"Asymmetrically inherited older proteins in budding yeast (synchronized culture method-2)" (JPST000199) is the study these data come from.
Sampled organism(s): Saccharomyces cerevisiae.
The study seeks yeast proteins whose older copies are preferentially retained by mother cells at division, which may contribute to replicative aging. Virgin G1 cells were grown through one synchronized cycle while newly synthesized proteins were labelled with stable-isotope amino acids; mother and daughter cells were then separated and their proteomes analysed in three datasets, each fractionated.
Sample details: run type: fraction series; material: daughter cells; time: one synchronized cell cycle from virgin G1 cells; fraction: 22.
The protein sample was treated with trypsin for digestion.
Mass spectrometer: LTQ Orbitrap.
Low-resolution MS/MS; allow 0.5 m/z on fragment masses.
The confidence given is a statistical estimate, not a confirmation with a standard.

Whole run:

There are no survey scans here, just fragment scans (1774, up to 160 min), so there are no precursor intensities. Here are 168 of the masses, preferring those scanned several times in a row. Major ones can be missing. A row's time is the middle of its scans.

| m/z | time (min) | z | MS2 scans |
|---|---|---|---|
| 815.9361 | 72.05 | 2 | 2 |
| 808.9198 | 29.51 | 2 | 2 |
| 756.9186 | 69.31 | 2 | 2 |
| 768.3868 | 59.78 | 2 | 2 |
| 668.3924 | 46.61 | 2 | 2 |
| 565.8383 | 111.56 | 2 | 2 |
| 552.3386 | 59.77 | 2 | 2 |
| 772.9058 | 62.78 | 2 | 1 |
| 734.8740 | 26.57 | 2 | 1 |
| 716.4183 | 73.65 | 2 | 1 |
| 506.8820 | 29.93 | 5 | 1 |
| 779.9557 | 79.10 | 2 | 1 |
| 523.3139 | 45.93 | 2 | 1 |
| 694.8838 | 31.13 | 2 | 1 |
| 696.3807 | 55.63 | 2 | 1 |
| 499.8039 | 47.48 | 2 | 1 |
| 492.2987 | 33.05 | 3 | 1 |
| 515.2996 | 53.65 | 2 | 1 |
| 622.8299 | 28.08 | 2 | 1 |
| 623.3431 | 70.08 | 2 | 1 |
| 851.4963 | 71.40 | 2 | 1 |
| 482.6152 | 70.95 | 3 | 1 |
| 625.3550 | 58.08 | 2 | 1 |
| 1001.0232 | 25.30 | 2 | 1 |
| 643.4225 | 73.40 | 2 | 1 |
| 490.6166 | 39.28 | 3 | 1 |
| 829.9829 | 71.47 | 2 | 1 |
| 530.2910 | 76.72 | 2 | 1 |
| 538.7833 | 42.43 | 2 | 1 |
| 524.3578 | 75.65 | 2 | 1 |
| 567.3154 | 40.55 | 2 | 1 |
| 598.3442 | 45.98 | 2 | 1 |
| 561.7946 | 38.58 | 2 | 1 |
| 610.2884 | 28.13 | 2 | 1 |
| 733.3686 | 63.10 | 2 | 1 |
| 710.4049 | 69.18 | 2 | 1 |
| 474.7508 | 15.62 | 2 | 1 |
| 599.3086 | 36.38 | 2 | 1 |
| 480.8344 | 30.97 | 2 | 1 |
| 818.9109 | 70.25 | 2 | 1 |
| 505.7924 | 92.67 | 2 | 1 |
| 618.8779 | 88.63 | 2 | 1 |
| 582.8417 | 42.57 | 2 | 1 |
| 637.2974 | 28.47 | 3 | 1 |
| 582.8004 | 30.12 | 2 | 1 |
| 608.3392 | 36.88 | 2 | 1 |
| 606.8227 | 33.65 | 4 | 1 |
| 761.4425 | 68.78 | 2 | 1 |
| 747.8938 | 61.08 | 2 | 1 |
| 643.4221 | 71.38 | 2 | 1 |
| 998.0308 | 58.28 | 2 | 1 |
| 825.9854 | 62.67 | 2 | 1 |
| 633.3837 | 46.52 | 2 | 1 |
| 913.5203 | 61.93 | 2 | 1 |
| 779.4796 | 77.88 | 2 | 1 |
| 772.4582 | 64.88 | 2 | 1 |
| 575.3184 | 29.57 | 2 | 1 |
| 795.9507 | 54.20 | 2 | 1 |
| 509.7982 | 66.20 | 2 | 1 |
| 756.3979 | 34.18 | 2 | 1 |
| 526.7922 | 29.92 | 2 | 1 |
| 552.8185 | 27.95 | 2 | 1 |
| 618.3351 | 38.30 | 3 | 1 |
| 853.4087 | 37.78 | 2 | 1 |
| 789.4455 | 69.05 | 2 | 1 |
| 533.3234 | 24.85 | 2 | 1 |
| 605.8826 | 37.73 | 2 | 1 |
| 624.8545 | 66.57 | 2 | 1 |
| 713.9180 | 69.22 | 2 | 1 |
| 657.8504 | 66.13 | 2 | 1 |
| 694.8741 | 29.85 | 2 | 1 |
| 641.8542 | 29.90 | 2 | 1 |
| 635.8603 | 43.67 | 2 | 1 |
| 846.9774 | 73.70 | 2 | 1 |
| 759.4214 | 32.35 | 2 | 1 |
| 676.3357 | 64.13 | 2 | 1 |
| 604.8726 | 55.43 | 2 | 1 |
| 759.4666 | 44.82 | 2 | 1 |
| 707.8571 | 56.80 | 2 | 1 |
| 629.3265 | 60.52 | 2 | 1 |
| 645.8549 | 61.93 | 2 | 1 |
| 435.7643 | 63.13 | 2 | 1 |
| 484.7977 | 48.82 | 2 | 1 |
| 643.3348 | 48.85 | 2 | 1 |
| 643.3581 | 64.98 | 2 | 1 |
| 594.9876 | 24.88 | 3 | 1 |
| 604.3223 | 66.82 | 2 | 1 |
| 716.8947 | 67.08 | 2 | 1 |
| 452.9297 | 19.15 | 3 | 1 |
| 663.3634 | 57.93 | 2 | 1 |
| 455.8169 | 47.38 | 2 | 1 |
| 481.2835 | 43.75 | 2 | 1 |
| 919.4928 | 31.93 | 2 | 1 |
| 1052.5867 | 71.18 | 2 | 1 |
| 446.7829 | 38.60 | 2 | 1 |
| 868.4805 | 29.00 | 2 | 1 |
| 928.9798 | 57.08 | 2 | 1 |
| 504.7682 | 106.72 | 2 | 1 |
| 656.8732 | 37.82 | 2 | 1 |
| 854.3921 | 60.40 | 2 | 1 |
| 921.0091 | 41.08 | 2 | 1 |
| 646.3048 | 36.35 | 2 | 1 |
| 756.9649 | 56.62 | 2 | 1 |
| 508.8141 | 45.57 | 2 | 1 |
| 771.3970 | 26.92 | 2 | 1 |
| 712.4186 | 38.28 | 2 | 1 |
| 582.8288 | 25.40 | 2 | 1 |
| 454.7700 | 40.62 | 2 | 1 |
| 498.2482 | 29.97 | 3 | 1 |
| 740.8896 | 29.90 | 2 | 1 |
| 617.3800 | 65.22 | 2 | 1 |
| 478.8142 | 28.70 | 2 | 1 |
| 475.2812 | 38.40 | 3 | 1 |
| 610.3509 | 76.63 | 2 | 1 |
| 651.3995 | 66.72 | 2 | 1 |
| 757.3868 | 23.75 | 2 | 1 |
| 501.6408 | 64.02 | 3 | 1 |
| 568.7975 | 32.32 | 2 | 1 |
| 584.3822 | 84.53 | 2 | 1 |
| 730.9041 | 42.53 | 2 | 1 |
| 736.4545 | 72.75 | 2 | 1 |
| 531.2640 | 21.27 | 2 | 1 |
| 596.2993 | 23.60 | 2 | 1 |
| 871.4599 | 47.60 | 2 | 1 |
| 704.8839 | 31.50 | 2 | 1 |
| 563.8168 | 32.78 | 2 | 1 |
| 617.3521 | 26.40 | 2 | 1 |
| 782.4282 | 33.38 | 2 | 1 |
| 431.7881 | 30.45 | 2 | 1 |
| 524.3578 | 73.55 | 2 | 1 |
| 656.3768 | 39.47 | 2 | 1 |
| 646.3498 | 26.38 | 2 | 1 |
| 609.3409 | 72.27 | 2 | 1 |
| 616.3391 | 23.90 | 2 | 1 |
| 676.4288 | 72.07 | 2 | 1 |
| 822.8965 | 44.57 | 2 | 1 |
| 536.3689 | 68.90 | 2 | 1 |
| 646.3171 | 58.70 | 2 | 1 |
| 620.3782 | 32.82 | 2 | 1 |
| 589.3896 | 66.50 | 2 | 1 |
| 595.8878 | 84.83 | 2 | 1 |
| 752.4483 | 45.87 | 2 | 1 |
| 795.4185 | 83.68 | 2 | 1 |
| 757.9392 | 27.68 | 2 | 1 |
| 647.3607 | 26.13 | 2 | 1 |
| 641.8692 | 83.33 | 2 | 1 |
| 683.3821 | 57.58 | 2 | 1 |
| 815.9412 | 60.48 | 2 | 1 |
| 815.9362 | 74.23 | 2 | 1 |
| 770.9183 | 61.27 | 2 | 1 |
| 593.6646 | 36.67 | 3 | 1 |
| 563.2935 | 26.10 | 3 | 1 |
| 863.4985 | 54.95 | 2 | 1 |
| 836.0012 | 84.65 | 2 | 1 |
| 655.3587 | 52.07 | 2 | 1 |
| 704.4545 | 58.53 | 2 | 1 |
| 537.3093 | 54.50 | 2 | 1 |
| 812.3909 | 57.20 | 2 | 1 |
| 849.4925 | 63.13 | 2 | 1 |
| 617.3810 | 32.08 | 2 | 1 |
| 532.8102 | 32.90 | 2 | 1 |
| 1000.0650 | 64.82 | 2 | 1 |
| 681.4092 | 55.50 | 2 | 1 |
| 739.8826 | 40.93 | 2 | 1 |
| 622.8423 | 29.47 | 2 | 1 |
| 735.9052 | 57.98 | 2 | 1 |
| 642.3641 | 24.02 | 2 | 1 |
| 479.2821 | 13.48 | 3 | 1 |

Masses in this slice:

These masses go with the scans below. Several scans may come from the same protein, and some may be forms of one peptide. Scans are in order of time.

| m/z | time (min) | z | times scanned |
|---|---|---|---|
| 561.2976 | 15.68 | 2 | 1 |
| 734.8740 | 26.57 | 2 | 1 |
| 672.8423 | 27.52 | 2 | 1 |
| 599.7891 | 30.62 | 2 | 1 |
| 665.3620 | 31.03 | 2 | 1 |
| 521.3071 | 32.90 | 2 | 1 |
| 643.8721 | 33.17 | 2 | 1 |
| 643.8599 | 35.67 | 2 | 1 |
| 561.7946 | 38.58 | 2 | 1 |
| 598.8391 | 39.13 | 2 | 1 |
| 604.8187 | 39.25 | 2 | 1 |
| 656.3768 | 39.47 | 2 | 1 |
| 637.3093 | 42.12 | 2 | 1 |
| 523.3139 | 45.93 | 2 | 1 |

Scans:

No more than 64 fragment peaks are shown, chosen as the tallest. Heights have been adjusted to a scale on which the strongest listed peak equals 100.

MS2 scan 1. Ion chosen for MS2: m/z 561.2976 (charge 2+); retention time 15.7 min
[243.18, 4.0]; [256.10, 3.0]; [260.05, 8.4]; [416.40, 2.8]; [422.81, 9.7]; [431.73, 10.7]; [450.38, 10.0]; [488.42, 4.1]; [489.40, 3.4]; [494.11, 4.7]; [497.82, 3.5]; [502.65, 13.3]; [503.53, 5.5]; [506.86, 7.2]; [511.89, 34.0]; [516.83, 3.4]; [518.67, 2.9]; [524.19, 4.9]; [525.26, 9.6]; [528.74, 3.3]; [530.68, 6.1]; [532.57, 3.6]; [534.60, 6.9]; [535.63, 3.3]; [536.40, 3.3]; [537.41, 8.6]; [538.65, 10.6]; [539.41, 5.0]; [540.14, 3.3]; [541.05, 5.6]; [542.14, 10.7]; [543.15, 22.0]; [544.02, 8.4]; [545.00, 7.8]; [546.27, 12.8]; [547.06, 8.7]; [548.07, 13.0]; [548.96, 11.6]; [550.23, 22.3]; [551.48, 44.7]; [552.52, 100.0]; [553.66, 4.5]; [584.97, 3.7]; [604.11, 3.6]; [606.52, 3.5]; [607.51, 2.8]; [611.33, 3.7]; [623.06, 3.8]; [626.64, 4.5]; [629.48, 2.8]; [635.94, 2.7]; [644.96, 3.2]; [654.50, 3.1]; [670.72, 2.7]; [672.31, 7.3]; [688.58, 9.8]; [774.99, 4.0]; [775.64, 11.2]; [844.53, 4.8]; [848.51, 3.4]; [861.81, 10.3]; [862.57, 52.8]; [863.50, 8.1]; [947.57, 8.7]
Peak annotations:
mz,ion
450.38,y4
551.48,y5 +T
688.58,y6 +H
775.64,y7 +S
862.57,y8 +S
431.73,y8++
511.89,y9++ +C[Carbamidomethyl]
260.05,b2 +VC[Carbamidomethyl]
672.31,b6
844.53,y8-H2O
416.40,b4-H2O
654.50,b6-H2O
552.52,prec-H2O++
863.50,y8 13C
First choice: VC[Carbamidomethyl]SSHTGLVR[Label:13C(6)] (99%)
Source protein: Small ribosomal subunit protein uS14B (RPS29B, P41058)

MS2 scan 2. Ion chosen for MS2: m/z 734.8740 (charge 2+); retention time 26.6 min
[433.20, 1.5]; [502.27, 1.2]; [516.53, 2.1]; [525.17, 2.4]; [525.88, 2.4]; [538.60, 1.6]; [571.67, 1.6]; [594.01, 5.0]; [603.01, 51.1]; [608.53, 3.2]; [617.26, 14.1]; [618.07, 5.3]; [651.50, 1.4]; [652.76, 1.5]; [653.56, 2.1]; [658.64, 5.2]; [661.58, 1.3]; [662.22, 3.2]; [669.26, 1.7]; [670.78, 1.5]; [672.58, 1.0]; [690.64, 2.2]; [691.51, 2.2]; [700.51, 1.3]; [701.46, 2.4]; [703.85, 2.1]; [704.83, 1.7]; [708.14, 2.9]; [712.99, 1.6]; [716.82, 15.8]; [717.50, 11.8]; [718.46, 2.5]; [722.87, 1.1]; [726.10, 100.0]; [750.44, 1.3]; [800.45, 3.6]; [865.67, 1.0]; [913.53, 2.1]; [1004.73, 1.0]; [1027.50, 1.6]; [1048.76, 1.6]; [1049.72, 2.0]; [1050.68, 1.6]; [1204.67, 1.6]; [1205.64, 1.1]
Peak annotations:
mz,ion
701.46,y6
800.45,y7 +V
913.53,y8 +I
525.88,y9++ +H
603.01,y11++ +PG
653.56,y12++ +T
726.10,prec-H2O++
First choice: YTPGHIVC[Carbamidomethyl]VGTHK (99%)
Source protein: Serine/threonine-protein kinase AKL1 (AKL1, P38080)

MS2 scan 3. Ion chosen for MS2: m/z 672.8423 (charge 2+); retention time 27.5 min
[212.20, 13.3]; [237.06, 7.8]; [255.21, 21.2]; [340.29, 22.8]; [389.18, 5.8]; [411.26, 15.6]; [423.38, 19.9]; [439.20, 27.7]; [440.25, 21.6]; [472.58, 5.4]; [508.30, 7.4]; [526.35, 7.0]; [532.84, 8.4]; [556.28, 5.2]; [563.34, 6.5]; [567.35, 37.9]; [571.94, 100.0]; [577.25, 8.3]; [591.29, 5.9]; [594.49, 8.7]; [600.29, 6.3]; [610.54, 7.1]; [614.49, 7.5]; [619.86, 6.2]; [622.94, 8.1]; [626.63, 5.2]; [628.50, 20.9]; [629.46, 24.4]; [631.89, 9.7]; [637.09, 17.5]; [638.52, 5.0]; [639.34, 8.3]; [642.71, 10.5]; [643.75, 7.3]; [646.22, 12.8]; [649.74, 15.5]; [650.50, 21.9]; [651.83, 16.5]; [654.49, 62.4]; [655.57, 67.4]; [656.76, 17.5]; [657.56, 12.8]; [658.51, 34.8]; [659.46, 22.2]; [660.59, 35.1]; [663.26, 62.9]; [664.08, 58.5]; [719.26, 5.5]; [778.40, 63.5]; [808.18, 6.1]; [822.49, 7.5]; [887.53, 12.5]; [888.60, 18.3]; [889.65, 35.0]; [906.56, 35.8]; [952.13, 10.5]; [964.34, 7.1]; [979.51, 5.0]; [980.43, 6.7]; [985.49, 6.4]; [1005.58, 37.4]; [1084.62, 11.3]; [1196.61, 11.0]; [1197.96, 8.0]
Peak annotations:
mz,ion
610.54,y5
778.40,y7 +PA
906.56,y8 +Q
1005.58,y9 +V
571.94,y10++ +H
340.29,b3 +MAH
439.20,b4 +V
567.35,b5 +Q
822.49,b8 +PAS
985.49,b9 +Y
1084.62,b10 +V
1196.61,y11-NH3
646.22,b6-H2O
411.26,a4
First choice: MAHVQPASYVNK (99%)
Source protein: Calcium/calmodulin-dependent protein kinase I (CMK1, P27466)

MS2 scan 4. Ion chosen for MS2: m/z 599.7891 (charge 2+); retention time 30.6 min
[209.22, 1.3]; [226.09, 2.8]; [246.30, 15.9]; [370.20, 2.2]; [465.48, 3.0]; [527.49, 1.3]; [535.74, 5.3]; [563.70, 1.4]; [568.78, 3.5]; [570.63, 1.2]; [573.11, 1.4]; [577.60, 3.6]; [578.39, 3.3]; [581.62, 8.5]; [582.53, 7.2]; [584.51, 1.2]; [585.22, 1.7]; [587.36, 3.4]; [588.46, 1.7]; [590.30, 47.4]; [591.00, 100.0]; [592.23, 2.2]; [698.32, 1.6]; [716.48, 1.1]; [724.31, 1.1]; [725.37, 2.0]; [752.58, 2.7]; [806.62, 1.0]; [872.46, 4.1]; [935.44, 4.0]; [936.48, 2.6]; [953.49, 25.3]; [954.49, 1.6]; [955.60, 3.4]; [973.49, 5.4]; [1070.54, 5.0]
Peak annotations:
mz,ion
246.30,y2 +AR
725.37,y6
872.46,y7 +F
973.49,y8 +T
1070.54,y9 +P
535.74,y9++
226.09,b2 +KP
953.49,b8
955.60,y8-H2O
209.22,b2-NH3
935.44,b8-H2O
591.00,prec-H2O++
954.49,b8 13C
First choice: KPTFFGC[Carbamidomethyl]DAR (99%)
Source protein: Lysophospholipase 1 (PLB1, P39105)

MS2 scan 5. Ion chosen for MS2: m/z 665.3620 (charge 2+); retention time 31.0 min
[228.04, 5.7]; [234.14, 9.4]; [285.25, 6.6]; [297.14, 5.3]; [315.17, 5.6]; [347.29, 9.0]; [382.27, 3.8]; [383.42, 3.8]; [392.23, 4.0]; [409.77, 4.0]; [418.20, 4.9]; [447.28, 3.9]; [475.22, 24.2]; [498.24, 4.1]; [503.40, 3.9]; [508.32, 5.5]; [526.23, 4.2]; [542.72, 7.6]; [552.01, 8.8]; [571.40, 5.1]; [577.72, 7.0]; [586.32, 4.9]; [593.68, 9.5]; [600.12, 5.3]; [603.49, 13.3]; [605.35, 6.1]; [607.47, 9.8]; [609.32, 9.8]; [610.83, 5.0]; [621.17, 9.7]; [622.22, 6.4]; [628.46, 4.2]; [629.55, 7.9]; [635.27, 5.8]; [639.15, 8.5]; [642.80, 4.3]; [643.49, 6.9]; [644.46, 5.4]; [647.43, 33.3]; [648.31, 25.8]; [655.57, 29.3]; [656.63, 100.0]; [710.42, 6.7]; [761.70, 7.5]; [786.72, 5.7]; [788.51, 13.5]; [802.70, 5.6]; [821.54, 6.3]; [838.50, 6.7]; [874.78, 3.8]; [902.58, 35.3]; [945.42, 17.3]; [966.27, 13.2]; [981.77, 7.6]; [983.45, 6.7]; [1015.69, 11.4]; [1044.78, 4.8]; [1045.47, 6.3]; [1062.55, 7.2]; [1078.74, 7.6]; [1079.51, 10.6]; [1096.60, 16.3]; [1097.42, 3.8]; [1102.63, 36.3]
Peak annotations:
mz,ion
234.14,y2 +SK
347.29,y3 +I
418.20,y4 +A
475.22,y5 +G
603.49,y6 +Q
788.51,y8 +NA
902.58,y9 +N
1015.69,y10 +L
1102.63,y11 +S
552.01,y11++
609.32,y12++ +N
315.17,b3 +LNS
983.45,b10
1096.60,b11 +I
586.32,y6-NH3
297.14,b3-H2O
710.42,b7-NH3
838.50,b8-NH3
1078.74,b11-H2O
1079.51,b11-NH3
656.63,prec-H2O++
1097.42,b11 13C
First choice: LNSLNNAQGAISK (99%)
Source protein: ER membrane protein complex subunit 5 (EMC5, P40540)

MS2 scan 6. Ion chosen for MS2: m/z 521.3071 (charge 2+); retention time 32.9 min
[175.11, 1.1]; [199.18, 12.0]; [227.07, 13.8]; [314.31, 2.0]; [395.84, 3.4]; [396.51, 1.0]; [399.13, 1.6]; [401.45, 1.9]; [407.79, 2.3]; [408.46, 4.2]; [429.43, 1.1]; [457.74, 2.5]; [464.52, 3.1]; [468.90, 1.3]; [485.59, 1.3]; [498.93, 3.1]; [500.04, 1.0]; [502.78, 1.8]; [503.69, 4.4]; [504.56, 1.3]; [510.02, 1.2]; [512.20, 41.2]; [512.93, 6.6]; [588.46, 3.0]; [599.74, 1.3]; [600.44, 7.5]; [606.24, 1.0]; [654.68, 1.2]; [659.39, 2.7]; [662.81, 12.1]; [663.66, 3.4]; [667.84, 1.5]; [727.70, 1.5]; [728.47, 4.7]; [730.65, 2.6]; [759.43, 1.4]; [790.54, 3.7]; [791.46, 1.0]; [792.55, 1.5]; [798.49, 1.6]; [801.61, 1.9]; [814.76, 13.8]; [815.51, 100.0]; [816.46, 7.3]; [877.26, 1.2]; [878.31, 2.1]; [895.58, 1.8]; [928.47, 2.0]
Peak annotations:
mz,ion
600.44,y5
728.47,y6 +Q
815.51,y7 +S
408.46,y7++
928.47,y8 +I
227.07,b2 +II
314.31,b3 +S
199.18,a2
512.20,prec-H2O++
816.46,y7 13C
First choice: IISQGNYLK[Label:13C(6)] (99%)
Source protein: ER membrane protein complex subunit 5 (EMC5, P40540)

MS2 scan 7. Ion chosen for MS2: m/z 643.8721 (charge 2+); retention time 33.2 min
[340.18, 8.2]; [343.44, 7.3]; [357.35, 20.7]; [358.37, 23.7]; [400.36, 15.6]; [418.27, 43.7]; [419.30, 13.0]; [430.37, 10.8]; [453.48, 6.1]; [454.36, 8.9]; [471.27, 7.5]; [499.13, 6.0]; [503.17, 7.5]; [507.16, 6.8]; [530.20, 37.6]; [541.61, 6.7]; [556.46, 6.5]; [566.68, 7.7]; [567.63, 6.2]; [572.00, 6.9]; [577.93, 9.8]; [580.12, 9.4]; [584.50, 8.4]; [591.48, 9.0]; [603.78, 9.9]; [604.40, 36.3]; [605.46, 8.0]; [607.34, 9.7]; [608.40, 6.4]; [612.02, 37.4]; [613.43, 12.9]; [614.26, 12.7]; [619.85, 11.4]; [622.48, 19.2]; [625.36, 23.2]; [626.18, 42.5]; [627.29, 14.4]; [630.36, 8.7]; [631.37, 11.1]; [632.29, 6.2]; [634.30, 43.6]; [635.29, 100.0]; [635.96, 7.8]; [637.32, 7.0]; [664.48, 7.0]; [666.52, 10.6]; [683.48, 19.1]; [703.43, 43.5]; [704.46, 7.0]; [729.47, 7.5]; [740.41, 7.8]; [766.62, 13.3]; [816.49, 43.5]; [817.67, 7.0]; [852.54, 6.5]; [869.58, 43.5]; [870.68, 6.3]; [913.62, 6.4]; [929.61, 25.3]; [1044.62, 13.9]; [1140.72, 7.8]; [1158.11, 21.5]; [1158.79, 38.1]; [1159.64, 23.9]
Peak annotations:
mz,ion
418.27,y4
604.40,y6 +SV
703.43,y7 +V
816.49,y8 +I
929.61,y9 +I
1044.62,y10 +D
1158.79,y11 +N
580.12,y11++
358.37,b3 +KND
471.27,b4 +I
584.50,b5 +I
683.48,b6 +V
869.58,b8 +SV
340.18,b3-H2O
454.36,b4-NH3
666.52,b6-NH3
852.54,b8-NH3
556.46,a5
635.29,prec-H2O++
419.30,y4 13C
605.46,y6 13C
704.46,y7 13C
817.67,y8 13C
870.68,b8 13C
1159.64,y11 13C
First choice: KNDIIVSVPSSK (99%)
Source protein: Ribosomal lysine N-methyltransferase 2 (RKM2, Q03942)

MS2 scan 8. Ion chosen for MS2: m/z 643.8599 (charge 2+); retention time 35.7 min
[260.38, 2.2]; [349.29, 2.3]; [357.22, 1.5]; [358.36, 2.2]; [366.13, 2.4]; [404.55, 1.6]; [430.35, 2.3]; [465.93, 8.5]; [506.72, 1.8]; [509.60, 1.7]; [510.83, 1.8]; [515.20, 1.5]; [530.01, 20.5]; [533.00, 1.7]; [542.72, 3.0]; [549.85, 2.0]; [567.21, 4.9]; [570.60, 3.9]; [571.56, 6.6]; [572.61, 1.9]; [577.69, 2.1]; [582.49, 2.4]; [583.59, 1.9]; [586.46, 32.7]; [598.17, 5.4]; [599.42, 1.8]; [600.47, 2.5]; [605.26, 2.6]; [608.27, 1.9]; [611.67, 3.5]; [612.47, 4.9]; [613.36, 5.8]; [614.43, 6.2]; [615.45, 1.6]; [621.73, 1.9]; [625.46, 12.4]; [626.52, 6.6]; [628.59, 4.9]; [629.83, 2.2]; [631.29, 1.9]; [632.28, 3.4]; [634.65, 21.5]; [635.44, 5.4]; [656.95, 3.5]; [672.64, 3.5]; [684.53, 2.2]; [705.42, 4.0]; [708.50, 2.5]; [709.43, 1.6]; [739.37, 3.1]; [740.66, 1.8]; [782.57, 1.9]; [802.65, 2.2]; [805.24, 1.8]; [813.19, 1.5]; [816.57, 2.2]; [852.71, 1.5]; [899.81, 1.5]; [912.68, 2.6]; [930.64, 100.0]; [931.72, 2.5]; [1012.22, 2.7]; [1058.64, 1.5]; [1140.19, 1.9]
Peak annotations:
mz,ion
260.38,y2 +LK
705.42,y6
930.64,y8 +PQ
465.93,y8++
530.01,y9++ +K
586.46,y10++ +L
582.49,b5
816.57,y7-NH3
708.50,a7
634.65,prec-H2O++
931.72,y8 13C
First choice: DLKPQGPYQLK (98%)
Source protein: 5-formyltetrahydrofolate cyclo-ligase (FAU1, P40099)

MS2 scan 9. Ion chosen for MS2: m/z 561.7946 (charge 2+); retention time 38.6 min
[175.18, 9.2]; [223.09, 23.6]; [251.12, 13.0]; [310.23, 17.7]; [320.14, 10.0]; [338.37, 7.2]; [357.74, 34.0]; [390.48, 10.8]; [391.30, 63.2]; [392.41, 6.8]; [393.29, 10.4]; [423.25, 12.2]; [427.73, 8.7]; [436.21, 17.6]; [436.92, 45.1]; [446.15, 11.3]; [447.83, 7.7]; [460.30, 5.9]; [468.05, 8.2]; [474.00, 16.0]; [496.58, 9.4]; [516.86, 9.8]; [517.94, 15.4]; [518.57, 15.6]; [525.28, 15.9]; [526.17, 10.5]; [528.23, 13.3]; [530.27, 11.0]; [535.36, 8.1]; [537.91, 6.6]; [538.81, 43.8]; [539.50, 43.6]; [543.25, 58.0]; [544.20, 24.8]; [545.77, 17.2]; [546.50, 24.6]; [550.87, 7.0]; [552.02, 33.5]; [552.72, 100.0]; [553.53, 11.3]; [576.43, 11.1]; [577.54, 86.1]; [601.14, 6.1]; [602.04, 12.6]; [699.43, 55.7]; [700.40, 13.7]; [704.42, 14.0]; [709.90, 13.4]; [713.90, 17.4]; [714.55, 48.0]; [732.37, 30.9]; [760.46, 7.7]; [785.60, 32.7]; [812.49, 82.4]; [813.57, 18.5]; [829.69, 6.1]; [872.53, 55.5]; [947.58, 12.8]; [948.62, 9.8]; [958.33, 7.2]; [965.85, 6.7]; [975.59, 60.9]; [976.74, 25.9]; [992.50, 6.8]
Peak annotations:
mz,ion
391.30,y3 +PLR[Label:13C(6)]
577.54,y4 +W
714.55,y5 +H
357.74,y5++
785.60,y6 +A
393.29,y6++
872.53,y7 +S
436.92,y7++
518.57,y8++ +Y
251.12,b2 +SY
338.37,b3 +S
546.50,b5 +AH
732.37,b6 +W
829.69,b7 +P
320.14,b3-H2O
528.23,b5-H2O
223.09,a2
310.23,a3
552.72,prec-H2O++
392.41,y3 13C
First choice: SYSAHWPLR[Label:13C(6)] (99%)
Source protein: Acyl-CoA desaturase 1 (OLE1, P21147)

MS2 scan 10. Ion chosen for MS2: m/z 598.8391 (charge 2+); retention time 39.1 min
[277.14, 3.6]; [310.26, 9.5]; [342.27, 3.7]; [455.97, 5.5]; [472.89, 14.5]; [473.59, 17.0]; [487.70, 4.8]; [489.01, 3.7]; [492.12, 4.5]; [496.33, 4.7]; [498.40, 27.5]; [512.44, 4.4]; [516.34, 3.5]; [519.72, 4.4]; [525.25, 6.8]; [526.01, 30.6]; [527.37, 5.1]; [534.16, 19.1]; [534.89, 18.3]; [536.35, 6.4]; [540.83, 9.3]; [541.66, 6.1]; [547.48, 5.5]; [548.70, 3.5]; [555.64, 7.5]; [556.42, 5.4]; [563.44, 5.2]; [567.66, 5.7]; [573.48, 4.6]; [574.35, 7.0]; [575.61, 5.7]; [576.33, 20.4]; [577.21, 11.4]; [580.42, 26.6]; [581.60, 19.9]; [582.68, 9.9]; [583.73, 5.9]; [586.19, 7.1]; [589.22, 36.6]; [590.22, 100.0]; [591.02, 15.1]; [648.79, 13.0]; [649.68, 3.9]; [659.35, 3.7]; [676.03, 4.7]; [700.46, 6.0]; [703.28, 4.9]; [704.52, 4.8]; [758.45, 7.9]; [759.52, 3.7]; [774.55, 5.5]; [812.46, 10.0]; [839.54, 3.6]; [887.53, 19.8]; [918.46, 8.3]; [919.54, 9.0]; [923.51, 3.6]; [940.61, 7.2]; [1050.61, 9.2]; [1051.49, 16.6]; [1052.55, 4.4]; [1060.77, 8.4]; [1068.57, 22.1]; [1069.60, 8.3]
Peak annotations:
mz,ion
310.26,y2 +YK
536.35,y4 +LI
812.46,y6 +FE
940.61,y7 +Q
1068.57,y8 +Q
534.89,y8++
774.55,b6
887.53,b7 +I
1050.61,b8 +Y
923.51,y7-NH3
1051.49,y8-NH3
526.01,b8++ or y8-H2O++
590.22,prec-H2O++
1052.55,y8-NH3 13C
1069.60,y8 13C
First choice: KQQFELIYK (99%)
Source protein: Translation initiation factor eIF2B subunit gamma (GCD1, P09032)

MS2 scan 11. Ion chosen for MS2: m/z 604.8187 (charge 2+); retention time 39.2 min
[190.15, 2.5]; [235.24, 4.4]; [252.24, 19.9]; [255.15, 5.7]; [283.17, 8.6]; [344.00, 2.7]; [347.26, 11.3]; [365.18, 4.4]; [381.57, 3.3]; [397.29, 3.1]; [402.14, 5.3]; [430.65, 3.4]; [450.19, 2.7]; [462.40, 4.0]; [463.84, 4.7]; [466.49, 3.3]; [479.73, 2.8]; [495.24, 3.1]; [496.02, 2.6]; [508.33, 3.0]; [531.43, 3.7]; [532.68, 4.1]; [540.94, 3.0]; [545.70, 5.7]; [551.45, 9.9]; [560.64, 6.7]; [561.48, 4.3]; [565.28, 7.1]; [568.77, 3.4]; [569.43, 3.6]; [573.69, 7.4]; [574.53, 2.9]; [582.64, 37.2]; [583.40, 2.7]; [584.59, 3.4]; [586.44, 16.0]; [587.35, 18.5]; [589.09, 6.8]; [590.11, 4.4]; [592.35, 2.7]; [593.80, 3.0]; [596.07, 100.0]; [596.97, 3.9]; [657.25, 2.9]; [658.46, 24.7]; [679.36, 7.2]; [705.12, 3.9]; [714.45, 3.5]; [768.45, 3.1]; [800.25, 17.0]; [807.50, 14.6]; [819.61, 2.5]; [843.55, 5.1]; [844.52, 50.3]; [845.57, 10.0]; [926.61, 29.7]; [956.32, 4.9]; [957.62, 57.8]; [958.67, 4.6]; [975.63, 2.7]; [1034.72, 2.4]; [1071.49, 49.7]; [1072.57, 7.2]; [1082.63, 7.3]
Peak annotations:
mz,ion
658.46,y5
844.52,y6 +W
957.62,y7 +I
1071.49,y8 +N
252.24,b2 +HN
365.18,b3 +I
551.45,b4 +W
714.45,b5 +Y
235.24,b2-NH3
347.26,b3-H2O
596.07,prec-H2O++
845.57,y6 13C
958.67,y7 13C
1072.57,y8 13C
First choice: HNIWYNSLR[Label:13C(6)] (99%)
Source protein: Nuclear migration protein NUM1 (NUM1, Q00402)

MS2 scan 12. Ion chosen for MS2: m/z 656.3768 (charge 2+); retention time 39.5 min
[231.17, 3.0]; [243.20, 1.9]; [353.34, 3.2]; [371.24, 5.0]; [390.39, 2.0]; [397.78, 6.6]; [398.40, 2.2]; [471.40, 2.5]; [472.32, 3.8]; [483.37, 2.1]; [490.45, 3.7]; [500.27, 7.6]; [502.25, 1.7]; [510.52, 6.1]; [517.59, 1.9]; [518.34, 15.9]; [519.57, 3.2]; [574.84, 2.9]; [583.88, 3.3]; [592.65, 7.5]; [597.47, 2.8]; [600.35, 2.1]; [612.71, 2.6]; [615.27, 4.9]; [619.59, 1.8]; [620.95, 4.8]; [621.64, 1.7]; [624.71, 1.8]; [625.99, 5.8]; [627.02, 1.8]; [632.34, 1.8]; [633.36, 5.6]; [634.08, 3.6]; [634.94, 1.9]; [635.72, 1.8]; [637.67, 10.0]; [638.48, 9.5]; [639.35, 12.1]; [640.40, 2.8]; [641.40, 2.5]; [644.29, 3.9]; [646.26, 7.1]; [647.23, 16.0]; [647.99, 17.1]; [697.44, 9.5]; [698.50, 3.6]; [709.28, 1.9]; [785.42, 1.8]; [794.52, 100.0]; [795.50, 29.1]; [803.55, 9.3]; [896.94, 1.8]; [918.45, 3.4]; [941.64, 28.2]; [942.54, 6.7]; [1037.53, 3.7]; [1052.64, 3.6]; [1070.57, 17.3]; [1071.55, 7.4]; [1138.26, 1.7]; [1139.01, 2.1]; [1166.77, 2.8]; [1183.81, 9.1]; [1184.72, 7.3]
Peak annotations:
mz,ion
600.35,y6
697.44,y7 +P
794.52,y8 +P
397.78,y8++
941.64,y9 +F
471.40,y9++
1070.57,y10 +E
1183.81,y11 +I
371.24,b3 +KIE
518.34,b4 +F
615.27,b5 +P
1052.64,y10-H2O
353.34,b3-H2O
500.27,b4-H2O
597.47,b5-H2O
647.23,prec-H2O++
698.50,y7 13C
795.50,y8 13C
942.54,y9 13C
1071.55,y10 13C
1184.72,y11 13C
First choice: KIEFPPPSVAAR (99%)
Source protein: 26S proteasome regulatory subunit 8 homolog (RPT6, Q01939)

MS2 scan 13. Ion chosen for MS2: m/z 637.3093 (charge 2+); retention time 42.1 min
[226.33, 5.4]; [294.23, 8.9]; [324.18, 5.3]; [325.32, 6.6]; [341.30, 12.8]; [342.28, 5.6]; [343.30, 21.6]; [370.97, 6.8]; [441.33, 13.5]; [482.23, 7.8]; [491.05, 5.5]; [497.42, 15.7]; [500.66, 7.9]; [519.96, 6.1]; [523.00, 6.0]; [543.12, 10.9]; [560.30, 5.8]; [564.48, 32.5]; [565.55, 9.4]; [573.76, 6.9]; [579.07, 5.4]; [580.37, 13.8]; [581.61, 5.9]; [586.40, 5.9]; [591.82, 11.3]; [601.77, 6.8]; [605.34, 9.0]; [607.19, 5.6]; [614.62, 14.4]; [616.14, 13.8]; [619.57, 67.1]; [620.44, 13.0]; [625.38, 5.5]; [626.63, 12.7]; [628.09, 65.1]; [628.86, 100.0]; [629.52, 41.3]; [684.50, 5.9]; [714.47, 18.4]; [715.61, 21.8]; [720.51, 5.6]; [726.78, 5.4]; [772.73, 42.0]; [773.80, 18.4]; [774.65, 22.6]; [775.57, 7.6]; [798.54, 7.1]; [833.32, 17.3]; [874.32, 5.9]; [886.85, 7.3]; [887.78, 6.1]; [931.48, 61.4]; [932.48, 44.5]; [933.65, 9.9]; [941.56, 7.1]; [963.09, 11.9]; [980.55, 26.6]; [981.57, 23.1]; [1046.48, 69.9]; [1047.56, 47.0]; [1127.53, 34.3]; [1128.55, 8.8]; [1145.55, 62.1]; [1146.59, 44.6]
Peak annotations:
mz,ion
294.23,y2 +FK
441.33,y3 +F
714.47,y5 +C[Carbamidomethyl]I
874.32,y6 +C[Carbamidomethyl]
931.48,y7 +G
1046.48,y8 +D
1145.55,y9 +V
343.30,b3 +KVD
560.30,b5 +GC[Carbamidomethyl]
833.32,b7 +C[Carbamidomethyl]I
980.55,b8 +F
1127.53,b9 +F
325.32,b3-H2O
564.48,b9++ or y9-H2O++
628.09,prec-H2O++
932.48,y7 13C
1047.56,y8 13C
1146.59,y9 13C
First choice: KVDGC[Carbamidomethyl]C[Carbamidomethyl]IFFK (99%)
Source protein: CCR4-Not complex 3'-5'-exoribonuclease subunit Ccr4 (CCR4, P31384)

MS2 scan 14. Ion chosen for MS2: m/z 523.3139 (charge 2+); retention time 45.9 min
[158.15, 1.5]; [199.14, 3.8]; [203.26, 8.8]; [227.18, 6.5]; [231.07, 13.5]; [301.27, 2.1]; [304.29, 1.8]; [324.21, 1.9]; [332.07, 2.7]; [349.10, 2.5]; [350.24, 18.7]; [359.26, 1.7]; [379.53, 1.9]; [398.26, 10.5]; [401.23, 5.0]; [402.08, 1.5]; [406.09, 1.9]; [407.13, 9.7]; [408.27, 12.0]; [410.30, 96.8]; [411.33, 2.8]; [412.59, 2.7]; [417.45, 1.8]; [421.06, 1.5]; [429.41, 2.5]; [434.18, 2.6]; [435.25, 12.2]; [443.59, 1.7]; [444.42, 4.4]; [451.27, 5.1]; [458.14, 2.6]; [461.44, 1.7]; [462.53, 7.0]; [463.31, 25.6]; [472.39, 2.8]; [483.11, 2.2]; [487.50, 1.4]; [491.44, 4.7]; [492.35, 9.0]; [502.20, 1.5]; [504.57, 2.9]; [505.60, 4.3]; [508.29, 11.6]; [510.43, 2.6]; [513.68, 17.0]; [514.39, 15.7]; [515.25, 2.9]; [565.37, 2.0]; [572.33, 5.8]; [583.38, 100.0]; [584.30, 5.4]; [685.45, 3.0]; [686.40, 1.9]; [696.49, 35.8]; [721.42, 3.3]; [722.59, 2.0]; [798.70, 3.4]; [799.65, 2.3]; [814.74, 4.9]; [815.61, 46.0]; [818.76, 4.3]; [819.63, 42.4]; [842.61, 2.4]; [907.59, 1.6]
Peak annotations: no ion series assigned
First choice: no reliable match

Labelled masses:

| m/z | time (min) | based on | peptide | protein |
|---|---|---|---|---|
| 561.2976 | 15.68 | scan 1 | VC[Carbamidomethyl]SSHTGLVR[Label:13C(6)] | RPS29B |
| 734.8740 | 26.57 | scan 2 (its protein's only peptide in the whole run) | YTPGHIVC[Carbamidomethyl]VGTHK | AKL1 (rests on one peptide) |
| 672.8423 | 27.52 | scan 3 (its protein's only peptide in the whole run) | MAHVQPASYVNK | CMK1 (rests on one peptide) |
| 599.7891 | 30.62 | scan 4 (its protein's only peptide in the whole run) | KPTFFGC[Carbamidomethyl]DAR | PLB1 (rests on one peptide) |
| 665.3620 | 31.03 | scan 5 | LNSLNNAQGAISK | EMC5 |
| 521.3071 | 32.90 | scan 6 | IISQGNYLK[Label:13C(6)] | EMC5 |
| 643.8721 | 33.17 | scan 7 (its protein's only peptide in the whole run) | KNDIIVSVPSSK | RKM2 (rests on one peptide) |
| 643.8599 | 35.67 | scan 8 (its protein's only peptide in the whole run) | DLKPQGPYQLK | FAU1 (rests on one peptide) |
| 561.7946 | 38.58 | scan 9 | SYSAHWPLR[Label:13C(6)] | OLE1 |
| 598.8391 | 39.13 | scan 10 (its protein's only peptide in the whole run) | KQQFELIYK | GCD1 (rests on one peptide) |
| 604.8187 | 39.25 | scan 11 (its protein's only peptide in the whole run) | HNIWYNSLR[Label:13C(6)] | NUM1 (rests on one peptide) |
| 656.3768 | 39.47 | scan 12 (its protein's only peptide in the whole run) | KIEFPPPSVAAR | RPT6 (rests on one peptide) |
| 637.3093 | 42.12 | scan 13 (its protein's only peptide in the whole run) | KVDGC[Carbamidomethyl]C[Carbamidomethyl]IFFK | CCR4 (rests on one peptide) |
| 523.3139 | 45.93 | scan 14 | unassigned | - |

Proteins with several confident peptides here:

- Scans 5 and 6: 2 peptides of ER membrane protein complex subunit 5 (EMC5, P40540). These scans cover residues 32-44 and 83-91 of its 141 residues.